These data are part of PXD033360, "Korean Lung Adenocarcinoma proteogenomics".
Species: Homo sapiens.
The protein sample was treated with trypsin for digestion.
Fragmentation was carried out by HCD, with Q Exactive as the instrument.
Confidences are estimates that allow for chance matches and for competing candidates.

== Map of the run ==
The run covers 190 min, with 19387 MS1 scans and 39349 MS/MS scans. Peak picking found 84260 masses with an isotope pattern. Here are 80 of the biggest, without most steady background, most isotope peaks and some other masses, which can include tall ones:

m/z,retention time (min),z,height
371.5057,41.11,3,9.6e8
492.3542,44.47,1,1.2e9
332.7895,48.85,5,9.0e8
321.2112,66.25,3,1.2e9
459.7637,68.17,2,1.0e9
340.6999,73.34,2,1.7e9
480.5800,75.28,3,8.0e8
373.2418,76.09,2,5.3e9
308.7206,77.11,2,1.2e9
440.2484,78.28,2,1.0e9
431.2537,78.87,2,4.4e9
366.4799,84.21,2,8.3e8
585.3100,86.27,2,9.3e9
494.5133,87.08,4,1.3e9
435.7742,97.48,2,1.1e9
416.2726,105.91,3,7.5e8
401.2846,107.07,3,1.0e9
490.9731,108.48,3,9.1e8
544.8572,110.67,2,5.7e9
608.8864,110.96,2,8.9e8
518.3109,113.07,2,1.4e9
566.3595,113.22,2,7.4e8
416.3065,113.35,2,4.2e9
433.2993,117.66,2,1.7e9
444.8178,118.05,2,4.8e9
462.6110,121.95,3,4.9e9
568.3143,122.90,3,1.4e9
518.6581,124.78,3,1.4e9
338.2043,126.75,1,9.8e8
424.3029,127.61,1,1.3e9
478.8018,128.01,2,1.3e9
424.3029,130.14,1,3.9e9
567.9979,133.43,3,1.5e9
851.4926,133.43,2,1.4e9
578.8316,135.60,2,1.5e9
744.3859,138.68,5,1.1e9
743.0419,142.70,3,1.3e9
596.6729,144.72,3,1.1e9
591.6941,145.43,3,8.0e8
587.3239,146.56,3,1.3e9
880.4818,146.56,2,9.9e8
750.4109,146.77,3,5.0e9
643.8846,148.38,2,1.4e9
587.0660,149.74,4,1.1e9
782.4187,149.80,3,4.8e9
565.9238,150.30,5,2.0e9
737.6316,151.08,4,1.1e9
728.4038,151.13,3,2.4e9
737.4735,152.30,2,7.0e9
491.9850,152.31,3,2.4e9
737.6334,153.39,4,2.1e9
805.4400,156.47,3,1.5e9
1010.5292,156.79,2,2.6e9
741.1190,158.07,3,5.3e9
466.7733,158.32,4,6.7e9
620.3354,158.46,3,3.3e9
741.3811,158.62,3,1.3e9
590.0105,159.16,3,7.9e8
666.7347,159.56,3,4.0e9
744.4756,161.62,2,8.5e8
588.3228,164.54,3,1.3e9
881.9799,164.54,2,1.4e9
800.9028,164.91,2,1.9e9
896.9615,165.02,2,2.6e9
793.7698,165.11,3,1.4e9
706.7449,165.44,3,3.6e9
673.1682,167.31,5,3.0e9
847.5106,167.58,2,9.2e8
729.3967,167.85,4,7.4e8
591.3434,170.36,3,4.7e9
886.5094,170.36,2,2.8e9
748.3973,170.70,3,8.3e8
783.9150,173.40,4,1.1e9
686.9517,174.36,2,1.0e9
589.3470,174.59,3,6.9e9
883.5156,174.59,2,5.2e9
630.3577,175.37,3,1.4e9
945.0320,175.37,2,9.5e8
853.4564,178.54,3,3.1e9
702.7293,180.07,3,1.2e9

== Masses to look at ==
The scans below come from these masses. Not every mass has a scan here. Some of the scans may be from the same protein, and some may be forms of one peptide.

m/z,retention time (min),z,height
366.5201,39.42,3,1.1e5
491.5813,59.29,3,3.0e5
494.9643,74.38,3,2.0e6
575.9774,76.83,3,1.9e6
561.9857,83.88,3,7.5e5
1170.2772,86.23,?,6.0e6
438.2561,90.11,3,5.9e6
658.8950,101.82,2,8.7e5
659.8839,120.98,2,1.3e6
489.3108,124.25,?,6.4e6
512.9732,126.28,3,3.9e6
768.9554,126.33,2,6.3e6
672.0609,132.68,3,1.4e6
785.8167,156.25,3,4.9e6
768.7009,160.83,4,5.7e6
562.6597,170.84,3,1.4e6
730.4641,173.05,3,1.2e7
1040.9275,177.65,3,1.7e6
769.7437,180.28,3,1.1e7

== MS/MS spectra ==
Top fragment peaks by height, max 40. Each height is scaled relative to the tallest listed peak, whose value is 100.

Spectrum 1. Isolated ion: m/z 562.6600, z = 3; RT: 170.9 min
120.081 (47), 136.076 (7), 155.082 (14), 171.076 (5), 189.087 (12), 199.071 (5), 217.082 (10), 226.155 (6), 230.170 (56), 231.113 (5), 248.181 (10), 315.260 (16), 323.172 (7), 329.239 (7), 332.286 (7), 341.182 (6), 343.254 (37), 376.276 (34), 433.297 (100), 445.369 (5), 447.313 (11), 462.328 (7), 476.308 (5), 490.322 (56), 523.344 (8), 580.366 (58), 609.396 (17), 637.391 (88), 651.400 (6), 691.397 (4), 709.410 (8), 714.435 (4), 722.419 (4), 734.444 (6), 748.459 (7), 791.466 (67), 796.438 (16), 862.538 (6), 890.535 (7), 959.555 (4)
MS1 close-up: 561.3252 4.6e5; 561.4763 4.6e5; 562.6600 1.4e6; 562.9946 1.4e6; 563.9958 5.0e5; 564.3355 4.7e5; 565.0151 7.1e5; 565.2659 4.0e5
Ion assignments: [(120.081, "Imm-F"), (155.082, "int PG"), (189.087, "int SE-CO"), (199.071, "int SE-H2O"), (217.082, "int SE"), (230.170, "whole tag"), (315.260, "a1"), (341.182, "int PGVS"), (343.254, "b1"), (376.276, "y1"), (433.297, "y2"), (462.328, "a2"), (490.322, "b2"), (580.366, "y3"), (609.396, "a3"), (637.391, "b3"), (691.397, "y4-H2O"), (709.410, "y4"), (734.444, "b4"), (791.466, "b5"), (796.438, "y5"), (862.538, "a6"), (890.535, "b6"), (959.555, "b7-H2O")]
Hits: {"(tmt)-IFFPGVSEFGK(tmt)": "99%"}
Protein: Cholinesterase (BCHE, P06276)

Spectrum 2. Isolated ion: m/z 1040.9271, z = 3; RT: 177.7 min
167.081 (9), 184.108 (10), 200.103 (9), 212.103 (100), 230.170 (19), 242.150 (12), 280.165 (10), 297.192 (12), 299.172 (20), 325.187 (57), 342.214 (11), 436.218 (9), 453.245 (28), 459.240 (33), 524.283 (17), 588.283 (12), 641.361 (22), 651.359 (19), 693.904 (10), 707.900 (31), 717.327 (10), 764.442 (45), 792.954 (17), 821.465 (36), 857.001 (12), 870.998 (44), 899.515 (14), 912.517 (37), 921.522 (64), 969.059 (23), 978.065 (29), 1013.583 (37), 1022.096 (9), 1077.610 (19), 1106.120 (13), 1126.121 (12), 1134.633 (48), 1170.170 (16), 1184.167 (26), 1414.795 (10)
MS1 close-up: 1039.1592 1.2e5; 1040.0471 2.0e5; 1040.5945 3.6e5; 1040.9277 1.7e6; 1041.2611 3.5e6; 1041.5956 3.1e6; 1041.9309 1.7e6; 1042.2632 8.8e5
Ion assignments: [(184.108, "int PN-CO"), (200.103, "int AQ"), (212.103, "int PN"), (230.170, "whole tag"), (242.150, "int IQ"), (299.172, "y3-H2O"), (325.187, "int LPN"), (453.245, "int PNIQ"), (459.240, "b2"), (524.283, "int PNIQA"), (588.283, "b3"), (641.361, "y6"), (651.359, "b7^2"), (707.900, "b8^2"), (717.327, "b4"), (764.442, "b9^2"), (792.954, "b10^2"), (821.465, "b11^2"), (870.998, "b12^2"), (912.517, "b13-H2O^2"), (921.522, "b13^2"), (969.059, "b14-H2O^2"), (978.065, "b14^2"), (1013.583, "b15^2"), (1077.610, "b16^2"), (1106.120, "b17^2"), (1126.121, "b18-NH3^2"), (1134.633, "b18^2"), (1184.167, "b19^2"), (1414.795, "b8")]
Hits: {"(tmt)-NDEELNK(tmt)LLGGVTIAQGGVLPNIQAV": "99%"}
Protein: Histone H2AX (H2AX, P16104) (or a close relative)

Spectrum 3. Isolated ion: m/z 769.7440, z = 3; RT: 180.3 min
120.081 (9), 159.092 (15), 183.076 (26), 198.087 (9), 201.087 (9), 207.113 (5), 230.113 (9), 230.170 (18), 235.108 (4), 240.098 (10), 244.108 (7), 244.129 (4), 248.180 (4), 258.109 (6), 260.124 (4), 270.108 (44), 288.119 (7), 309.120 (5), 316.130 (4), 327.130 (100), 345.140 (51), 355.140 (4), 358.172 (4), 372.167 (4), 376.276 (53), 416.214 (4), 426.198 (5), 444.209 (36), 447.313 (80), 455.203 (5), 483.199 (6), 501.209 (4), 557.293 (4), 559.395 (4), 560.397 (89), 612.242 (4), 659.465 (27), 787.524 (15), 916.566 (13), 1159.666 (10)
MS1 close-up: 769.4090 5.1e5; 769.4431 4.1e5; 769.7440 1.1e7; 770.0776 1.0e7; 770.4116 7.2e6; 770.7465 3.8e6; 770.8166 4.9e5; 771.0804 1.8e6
Ion assignments: [(120.081, "Imm-F"), (159.092, "Imm-W"), (183.076, "b2-H2O"), (201.087, "b2"), (207.113, "int SF-CO"), (230.113, "int TQ"), (230.170, "whole tag"), (235.108, "int SF"), (240.098, "int EQ-H2O"), (244.108, "int GW"), (244.129, "int SGV"), (258.109, "int EQ"), (260.124, "a3"), (270.108, "b3-H2O"), (288.119, "b3"), (316.130, "int WE"), (327.130, "b4-H2O"), (345.140, "b4"), (358.172, "int TQQ"), (372.167, "int QGW"), (376.276, "y1"), (416.214, "a5"), (426.198, "b5-H2O"), (444.209, "b5"), (447.313, "y2"), (501.209, "int QGWE"), (557.293, "b6"), (560.397, "y3"), (659.465, "y4"), (787.524, "y5"), (916.566, "y6"), (1159.666, "y8")]
Hits: {"(ac)-SASGVLSFTQQGWEQVLAK(tmt)": "99%"}
Protein: Sec1 family domain-containing protein 2 (SCFD2, Q8WU76)

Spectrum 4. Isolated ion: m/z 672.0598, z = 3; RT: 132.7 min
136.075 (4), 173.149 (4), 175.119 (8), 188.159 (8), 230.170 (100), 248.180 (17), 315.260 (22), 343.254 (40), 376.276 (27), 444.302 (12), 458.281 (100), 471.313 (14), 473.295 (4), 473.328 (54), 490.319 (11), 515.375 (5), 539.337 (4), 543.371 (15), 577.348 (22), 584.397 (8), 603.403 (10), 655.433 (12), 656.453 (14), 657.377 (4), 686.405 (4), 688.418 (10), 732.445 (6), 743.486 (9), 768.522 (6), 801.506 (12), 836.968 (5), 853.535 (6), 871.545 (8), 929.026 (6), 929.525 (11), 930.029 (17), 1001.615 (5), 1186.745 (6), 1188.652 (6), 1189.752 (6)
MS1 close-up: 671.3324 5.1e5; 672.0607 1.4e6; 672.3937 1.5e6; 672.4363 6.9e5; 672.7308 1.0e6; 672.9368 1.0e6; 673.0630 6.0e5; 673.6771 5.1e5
Ion assignments: [(230.170, "whole tag"), (315.260, "a1"), (343.254, "b1"), (376.276, "y1"), (471.313, "b2"), (473.295, "y2-NH3"), (490.319, "y2"), (577.348, "b8^2"), (584.397, "b3"), (603.403, "y3"), (655.433, "b4"), (732.445, "y4"), (768.522, "b5")]
Hits: {"(tmt)-LQLAIRNDEELNK(tmt)": "99%"}
Protein: Histone H2AX (H2AX, P16104) (or a close relative)

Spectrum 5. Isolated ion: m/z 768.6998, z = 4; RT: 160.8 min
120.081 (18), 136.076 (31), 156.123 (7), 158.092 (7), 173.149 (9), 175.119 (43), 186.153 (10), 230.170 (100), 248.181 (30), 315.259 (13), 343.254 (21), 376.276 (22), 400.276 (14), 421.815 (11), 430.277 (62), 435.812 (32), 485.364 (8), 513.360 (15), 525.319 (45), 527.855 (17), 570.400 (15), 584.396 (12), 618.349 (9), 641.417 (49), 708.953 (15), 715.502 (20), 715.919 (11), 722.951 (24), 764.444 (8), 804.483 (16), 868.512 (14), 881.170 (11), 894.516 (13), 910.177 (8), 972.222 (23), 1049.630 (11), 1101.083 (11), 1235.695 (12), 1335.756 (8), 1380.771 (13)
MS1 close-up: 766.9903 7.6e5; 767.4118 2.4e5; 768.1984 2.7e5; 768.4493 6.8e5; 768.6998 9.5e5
Ion assignments: [(120.081, "Imm-F"), (136.076, "Imm-Y"), (158.092, "y1-NH3"), (175.119, "y1"), (230.170, "whole tag"), (315.259, "a1"), (343.254, "b1"), (400.276, "b2"), (430.277, "y4"), (435.812, "b4^2"), (485.364, "a3"), (513.360, "b3"), (525.319, "y7^2"), (527.855, "b6^2"), (584.396, "b7^2"), (618.349, "y9^2"), (641.417, "b8^2"), (722.951, "b9^2"), (804.483, "b10^2"), (868.512, "b11^2"), (1049.630, "y7"), (1235.695, "y9"), (1335.756, "y19^2")]
Hits: {"(tmt)-LGIK(tmt)PSINYYQVADFK(tmt)DALAR at M+2": "99%"}
Protein: Ribonuclease T2 (RNASET2, O00584)

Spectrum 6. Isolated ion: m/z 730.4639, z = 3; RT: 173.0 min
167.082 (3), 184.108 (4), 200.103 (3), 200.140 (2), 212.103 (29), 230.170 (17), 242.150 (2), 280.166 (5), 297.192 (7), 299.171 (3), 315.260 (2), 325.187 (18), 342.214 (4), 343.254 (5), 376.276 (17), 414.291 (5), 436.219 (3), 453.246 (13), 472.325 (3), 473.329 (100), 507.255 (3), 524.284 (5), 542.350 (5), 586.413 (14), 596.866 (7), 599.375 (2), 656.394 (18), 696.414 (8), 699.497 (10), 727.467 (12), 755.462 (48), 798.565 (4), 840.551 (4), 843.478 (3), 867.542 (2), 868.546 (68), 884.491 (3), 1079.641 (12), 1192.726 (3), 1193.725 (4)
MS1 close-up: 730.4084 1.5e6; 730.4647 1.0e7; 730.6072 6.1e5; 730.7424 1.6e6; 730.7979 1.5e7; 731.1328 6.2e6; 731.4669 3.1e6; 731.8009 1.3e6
Ion assignments: [(184.108, "int PN-CO"), (200.103, "int AQ"), (212.103, "int PN"), (230.170, "whole tag"), (242.150, "int IQ"), (299.171, "int QAV"), (315.260, "a1"), (325.187, "int LPN"), (343.254, "b1"), (376.276, "y1"), (414.291, "b2"), (453.246, "int PNIQ"), (473.329, "y2"), (524.284, "int PNIQA"), (542.350, "b3"), (586.413, "y3"), (599.375, "b4"), (656.394, "b5"), (699.497, "y4"), (727.467, "a6"), (755.462, "b6"), (798.565, "y5"), (840.551, "a7"), (868.546, "b7"), (1079.641, "b9"), (1192.726, "b10"), (1193.725, "b10+i")]
Hits: {"(tmt)-IAQGGVLPNIQAVLLPK(tmt)": "99%"}
Protein: Histone H2AX (H2AX, P16104) (or a close relative)

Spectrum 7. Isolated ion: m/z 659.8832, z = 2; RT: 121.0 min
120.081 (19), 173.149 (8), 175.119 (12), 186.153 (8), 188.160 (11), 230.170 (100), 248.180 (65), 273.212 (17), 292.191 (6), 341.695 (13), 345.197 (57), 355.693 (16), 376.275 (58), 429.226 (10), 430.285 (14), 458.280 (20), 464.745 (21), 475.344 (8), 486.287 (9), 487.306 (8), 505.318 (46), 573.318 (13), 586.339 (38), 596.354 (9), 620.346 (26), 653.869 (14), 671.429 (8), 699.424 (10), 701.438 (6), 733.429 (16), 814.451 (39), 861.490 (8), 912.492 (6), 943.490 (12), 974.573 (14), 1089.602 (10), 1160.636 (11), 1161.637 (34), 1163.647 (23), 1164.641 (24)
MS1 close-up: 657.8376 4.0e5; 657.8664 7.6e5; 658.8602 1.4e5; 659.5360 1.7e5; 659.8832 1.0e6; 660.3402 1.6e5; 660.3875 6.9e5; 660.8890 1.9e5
Ion assignments: [(230.170, "whole tag"), (345.197, "b1"), (376.275, "y1"), (430.285, "a2"), (458.280, "b2"), (487.306, "y2-H2O"), (505.318, "y2"), (586.339, "b3"), (620.346, "y3"), (671.429, "a4"), (699.424, "b4"), (733.429, "y4"), (814.451, "b5"), (861.490, "y5"), (943.490, "b6"), (974.573, "y6")]
Hits: {"(tmt)-DLQLDEK(tmt)": "99%"}
Protein: Ral GTPase-activating protein subunit alpha-1 (RALGAPA1, Q6GYQ0) (or a close relative)

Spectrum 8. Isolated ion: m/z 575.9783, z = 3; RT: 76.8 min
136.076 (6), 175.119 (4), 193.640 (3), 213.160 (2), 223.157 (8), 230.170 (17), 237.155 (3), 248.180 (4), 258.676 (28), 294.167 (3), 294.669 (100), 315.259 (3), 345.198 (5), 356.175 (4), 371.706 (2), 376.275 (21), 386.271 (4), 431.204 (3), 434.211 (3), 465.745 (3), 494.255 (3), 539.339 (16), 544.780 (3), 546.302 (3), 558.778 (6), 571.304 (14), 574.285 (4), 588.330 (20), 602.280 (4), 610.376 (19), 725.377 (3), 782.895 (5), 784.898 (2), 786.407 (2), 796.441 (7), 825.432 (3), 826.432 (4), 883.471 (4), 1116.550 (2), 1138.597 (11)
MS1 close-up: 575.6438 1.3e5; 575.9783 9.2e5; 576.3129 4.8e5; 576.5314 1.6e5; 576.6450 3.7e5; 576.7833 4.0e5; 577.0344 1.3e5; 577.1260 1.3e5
Ion assignments: [(136.076, "Imm-Y"), (193.640, "b1^2"), (230.170, "whole tag"), (237.155, "b2^2"), (294.669, "b3^2"), (371.706, "b5^2"), (376.275, "y1"), (386.271, "b1"), (465.745, "b7^2"), (494.255, "b8^2"), (539.339, "y2"), (558.778, "b9^2"), (571.304, "b3-NH3"), (588.330, "b3"), (610.376, "y3"), (725.377, "b5-NH3"), (796.441, "y5"), (826.432, "b6-NH3"), (883.471, "y6"), (1116.550, "b9"), (1138.597, "y9")]
Hits: {"(tmt)-RSDPGTSGEAYK(tmt)": "99%"}
Protein: Presenilin-associated rhomboid-like protein, mitochondrial (PARL, Q9H300)

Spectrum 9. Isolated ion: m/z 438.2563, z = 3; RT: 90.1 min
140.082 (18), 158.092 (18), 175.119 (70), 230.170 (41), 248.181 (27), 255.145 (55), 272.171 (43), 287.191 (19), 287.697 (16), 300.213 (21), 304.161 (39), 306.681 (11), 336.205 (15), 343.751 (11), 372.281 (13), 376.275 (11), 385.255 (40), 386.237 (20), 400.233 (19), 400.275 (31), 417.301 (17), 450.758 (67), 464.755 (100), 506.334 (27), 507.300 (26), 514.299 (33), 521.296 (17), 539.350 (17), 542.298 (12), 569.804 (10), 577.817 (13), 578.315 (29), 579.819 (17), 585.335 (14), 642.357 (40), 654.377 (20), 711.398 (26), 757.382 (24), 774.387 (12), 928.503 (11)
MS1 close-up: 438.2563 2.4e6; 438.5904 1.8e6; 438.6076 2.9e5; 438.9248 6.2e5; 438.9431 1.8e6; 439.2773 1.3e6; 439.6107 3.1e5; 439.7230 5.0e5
Ion assignments: [(158.092, "y1-NH3"), (175.119, "y1"), (230.170, "whole tag"), (255.145, "y2-NH3"), (272.171, "y2"), (287.191, "b1"), (336.205, "b4^2"), (372.281, "a2"), (385.255, "y3"), (400.233, "b6^2"), (400.275, "b2"), (464.755, "b7^2"), (514.299, "y4"), (521.296, "b8^2"), (539.350, "b3-NH3"), (585.335, "y5"), (642.357, "y6"), (654.377, "b4-NH3"), (711.398, "b5-NH3"), (757.382, "y7"), (928.503, "b7")]
Hits: {"(tmt)-GLRDGAELPR": "99%"}
Protein: NF-kappa-B inhibitor-interacting Ras-like protein 2 (NKIRAS2, Q9NYR9)

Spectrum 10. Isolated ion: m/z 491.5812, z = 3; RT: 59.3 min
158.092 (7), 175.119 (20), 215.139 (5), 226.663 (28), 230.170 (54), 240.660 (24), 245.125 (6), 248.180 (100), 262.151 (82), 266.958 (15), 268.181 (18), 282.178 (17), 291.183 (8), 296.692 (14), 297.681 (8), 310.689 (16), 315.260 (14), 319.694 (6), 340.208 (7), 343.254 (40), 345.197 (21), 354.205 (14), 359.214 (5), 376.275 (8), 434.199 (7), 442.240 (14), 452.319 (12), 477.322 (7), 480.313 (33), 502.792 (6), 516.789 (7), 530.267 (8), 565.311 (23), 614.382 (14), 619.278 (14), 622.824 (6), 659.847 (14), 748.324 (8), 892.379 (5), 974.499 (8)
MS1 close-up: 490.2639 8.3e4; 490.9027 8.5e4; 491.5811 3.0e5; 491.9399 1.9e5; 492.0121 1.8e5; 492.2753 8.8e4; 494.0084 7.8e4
Ion assignments: [(158.092, "y1-NH3"), (175.119, "y1"), (230.170, "whole tag"), (240.660, "b2^2"), (245.125, "y2-NH3"), (262.151, "y2"), (282.178, "b3-H2O^2"), (291.183, "b3^2"), (310.689, "b4-H2O^2"), (315.260, "a1"), (319.694, "b4^2"), (343.254, "b1"), (354.205, "b5-H2O^2"), (434.199, "y4"), (452.319, "a2"), (480.313, "b2"), (619.278, "y6"), (748.324, "y7"), (892.379, "y9")]
Hits: {"(tmt)-LHTGSEGQGDSR": "99%"}
Protein: Rap1 GTPase-activating protein 2 (RAP1GAP2, Q684P5)

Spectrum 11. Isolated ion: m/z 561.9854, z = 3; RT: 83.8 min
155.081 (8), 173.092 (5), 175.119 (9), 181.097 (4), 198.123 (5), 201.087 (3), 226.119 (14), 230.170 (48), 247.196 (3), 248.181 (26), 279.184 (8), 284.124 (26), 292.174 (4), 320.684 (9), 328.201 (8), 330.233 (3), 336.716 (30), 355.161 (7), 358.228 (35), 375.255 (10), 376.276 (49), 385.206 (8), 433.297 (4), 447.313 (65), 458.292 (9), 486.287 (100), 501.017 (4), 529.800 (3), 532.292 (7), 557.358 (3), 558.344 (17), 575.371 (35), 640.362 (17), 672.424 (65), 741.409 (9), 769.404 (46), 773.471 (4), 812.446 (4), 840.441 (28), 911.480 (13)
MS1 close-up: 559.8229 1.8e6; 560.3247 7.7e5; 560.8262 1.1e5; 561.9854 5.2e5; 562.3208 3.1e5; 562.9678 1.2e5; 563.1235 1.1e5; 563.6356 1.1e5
Ion assignments: [(155.081, "int PG"), (173.092, "int AT"), (198.123, "int QP-CO"), (201.087, "int EA"), (226.119, "int QP"), (230.170, "whole tag"), (284.124, "int PGE"), (328.201, "y4-NH3^2"), (330.233, "a1"), (336.716, "y4^2"), (355.161, "int PGEA"), (358.228, "b1"), (376.276, "y1"), (447.313, "y2"), (458.292, "a2"), (486.287, "b2"), (557.358, "y3-H2O"), (558.344, "y3-NH3"), (575.371, "y3"), (640.362, "b4"), (672.424, "y4"), (741.409, "a5"), (769.404, "b5"), (773.471, "y5"), (812.446, "a6"), (840.441, "b6"), (911.480, "b7")]
Hits: {"(tmt)-QQPGEAATPQAK(tmt)": "99%"}
Protein: Rab-interacting lysosomal protein (RILP, Q96NA2)

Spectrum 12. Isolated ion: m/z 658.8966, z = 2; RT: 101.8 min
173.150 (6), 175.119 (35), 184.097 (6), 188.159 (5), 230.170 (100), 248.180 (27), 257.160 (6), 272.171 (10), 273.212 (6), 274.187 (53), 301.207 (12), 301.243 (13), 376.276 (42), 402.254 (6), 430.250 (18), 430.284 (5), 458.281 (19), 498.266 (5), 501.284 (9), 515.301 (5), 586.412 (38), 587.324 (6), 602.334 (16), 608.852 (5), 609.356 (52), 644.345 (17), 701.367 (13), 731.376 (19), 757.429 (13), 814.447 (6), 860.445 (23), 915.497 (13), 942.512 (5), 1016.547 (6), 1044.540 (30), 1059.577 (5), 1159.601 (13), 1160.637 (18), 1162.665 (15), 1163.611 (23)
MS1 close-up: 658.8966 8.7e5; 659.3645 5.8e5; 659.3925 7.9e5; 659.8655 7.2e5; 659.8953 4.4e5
Ion assignments: [(230.170, "whole tag"), (273.212, "a1"), (301.207, "b1"), (376.276, "y1"), (402.254, "a2"), (430.250, "b2"), (501.284, "b3"), (586.412, "y3"), (602.334, "b4"), (731.376, "b5")]
Hits: {"(tmt)-AEATEPLK(tmt)": "85%"}
Protein: Transcription initiation factor TFIID subunit 6 (TAF6, P49848)

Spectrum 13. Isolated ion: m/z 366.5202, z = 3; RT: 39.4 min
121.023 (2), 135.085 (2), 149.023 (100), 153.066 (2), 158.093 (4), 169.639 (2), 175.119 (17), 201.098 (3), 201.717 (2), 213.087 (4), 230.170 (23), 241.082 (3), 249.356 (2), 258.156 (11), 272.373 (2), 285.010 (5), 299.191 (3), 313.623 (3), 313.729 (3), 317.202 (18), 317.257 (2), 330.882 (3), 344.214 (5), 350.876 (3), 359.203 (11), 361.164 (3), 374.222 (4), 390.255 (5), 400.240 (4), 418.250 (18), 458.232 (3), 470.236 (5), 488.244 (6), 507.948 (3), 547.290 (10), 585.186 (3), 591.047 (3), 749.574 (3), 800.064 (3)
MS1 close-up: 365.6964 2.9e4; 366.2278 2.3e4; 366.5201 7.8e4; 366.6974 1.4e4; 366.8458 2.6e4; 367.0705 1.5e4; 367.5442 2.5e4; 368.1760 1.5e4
Ion assignments: none
Hits: none found

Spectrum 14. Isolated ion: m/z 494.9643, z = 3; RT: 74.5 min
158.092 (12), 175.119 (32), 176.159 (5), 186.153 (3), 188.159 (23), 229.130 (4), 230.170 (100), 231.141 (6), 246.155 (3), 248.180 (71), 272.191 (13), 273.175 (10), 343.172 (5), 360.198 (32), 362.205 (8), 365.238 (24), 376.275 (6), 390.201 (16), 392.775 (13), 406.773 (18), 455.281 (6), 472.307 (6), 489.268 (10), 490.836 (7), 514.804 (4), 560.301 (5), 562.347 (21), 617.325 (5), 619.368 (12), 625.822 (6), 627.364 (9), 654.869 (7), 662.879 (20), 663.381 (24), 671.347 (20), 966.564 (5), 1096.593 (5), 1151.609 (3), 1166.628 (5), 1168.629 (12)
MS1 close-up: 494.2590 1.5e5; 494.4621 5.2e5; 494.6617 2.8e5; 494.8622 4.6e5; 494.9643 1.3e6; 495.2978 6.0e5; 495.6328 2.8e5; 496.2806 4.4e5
Ion assignments: none
Hits: no peptide assigned

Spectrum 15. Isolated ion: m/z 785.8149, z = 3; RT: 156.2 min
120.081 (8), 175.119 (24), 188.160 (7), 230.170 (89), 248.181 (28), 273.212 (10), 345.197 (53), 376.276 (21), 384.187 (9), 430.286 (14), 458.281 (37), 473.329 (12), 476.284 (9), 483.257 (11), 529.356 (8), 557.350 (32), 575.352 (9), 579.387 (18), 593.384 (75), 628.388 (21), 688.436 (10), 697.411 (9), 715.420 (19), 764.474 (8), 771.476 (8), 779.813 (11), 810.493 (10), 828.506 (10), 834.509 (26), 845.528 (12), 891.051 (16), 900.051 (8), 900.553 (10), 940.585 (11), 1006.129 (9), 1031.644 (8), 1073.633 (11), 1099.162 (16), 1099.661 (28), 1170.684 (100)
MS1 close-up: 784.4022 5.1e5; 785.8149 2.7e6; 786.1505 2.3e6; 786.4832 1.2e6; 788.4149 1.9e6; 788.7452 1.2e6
Ion assignments: [(175.119, "y1"), (230.170, "whole tag"), (345.197, "b1"), (384.187, "int PGTQ"), (430.286, "a2"), (458.281, "b2"), (476.284, "y4"), (483.257, "int PGTQV"), (529.356, "a3"), (557.350, "b3"), (575.352, "y5"), (593.384, "b7^2"), (628.388, "b4"), (688.436, "y6"), (697.411, "b5-H2O"), (715.420, "b5"), (764.474, "y12^2"), (779.813, "precursor-H2O^3"), (810.493, "b6-H2O"), (828.506, "b6"), (834.509, "b12^2"), (891.051, "b13^2"), (900.051, "y15^2"), (900.553, "y15^2+i"), (940.585, "b14^2"), (1006.129, "y17^2"), (1031.644, "b16-H2O^2"), (1073.633, "y10"), (1170.684, "y11")]
Hits: {"(tmt)-DLVASLK(tmt)PGTQVIVLSTR": "99%"}
Protein: Sec1 family domain-containing protein 2 (SCFD2, Q8WU76)

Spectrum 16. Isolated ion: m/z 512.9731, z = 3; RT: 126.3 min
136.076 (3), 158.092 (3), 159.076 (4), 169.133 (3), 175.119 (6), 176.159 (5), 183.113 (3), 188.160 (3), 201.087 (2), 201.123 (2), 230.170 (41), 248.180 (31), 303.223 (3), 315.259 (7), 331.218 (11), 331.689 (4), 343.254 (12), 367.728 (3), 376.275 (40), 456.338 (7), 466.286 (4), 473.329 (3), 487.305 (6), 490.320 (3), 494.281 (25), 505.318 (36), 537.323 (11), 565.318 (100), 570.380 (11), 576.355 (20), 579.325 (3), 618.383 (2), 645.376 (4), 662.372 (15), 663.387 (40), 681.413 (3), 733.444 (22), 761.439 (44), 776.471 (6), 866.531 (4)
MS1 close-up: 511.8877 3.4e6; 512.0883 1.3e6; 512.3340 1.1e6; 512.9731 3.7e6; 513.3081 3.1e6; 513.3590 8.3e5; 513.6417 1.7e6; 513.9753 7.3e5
Ion assignments: [(136.076, "Imm-Y"), (159.076, "int SA"), (183.113, "int IS-H2O"), (201.087, "int AE"), (201.123, "int IS"), (230.170, "whole tag"), (303.223, "a1"), (331.218, "b1"), (376.275, "y1"), (466.286, "a2"), (487.305, "y2-H2O"), (494.281, "b2"), (505.318, "y2"), (537.323, "a3"), (565.318, "b3"), (576.355, "y3"), (645.376, "y4-H2O"), (662.372, "b4"), (663.387, "y4"), (733.444, "a5"), (761.439, "b5"), (776.471, "y5")]
Hits: {"(tmt)-TYAPVISAEK(tmt)": "99%"}
Protein: Tubulin alpha-1A chain (TUBA1A, Q71U36) (or a close relative)

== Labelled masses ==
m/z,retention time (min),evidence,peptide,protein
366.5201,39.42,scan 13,not assigned,-
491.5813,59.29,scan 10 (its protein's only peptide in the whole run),(tmt)-LHTGSEGQGDSR,RAP1GAP2 (rests on one peptide)
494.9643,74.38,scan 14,not assigned,-
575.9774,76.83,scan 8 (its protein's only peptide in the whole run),(tmt)-RSDPGTSGEAYK(tmt),PARL (rests on one peptide)
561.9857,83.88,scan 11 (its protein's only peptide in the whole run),(tmt)-QQPGEAATPQAK(tmt),RILP (rests on one peptide)
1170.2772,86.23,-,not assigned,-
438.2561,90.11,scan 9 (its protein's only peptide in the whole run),(tmt)-GLRDGAELPR,NKIRAS2 (rests on one peptide)
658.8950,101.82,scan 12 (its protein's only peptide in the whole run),(tmt)-AEATEPLK(tmt),TAF6 (rests on one peptide)
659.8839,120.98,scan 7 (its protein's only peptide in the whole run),(tmt)-DLQLDEK(tmt),RALGAPA1 (or a close relative) (rests on one peptide)
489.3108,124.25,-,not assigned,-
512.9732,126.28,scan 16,(tmt)-TYAPVISAEK(tmt),TUBA1A (or a close relative)
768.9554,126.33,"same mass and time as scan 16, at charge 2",(tmt)-TYAPVISAEK(tmt),TUBA1A (or a close relative)
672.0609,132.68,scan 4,(tmt)-LQLAIRNDEELNK(tmt),H2AX (or a close relative)
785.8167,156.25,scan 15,(tmt)-DLVASLK(tmt)PGTQVIVLSTR,SCFD2
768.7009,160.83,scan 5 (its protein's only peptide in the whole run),(tmt)-LGIK(tmt)PSINYYQVADFK(tmt)DALAR at M+2,RNASET2 (rests on one peptide)
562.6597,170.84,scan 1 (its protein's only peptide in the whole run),(tmt)-IFFPGVSEFGK(tmt),BCHE (rests on one peptide)
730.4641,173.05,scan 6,(tmt)-IAQGGVLPNIQAVLLPK(tmt),H2AX (or a close relative)
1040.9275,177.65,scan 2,(tmt)-NDEELNK(tmt)LLGGVTIAQGGVLPNIQAV,H2AX (or a close relative)
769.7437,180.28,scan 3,(ac)-SASGVLSFTQQGWEQVLAK(tmt),SCFD2

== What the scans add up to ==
- Scans 2, 4 and 6: 3 peptides of Histone H2AX (H2AX, P16104). These scans cover residues 84-119 of its 143 residues. Each could also come from a close relative.
- Scans 3 and 15: 2 peptides of Sec1 family domain-containing protein 2 (SCFD2, Q8WU76). These scans cover residues 2-20 and 644-661 of its 684 residues.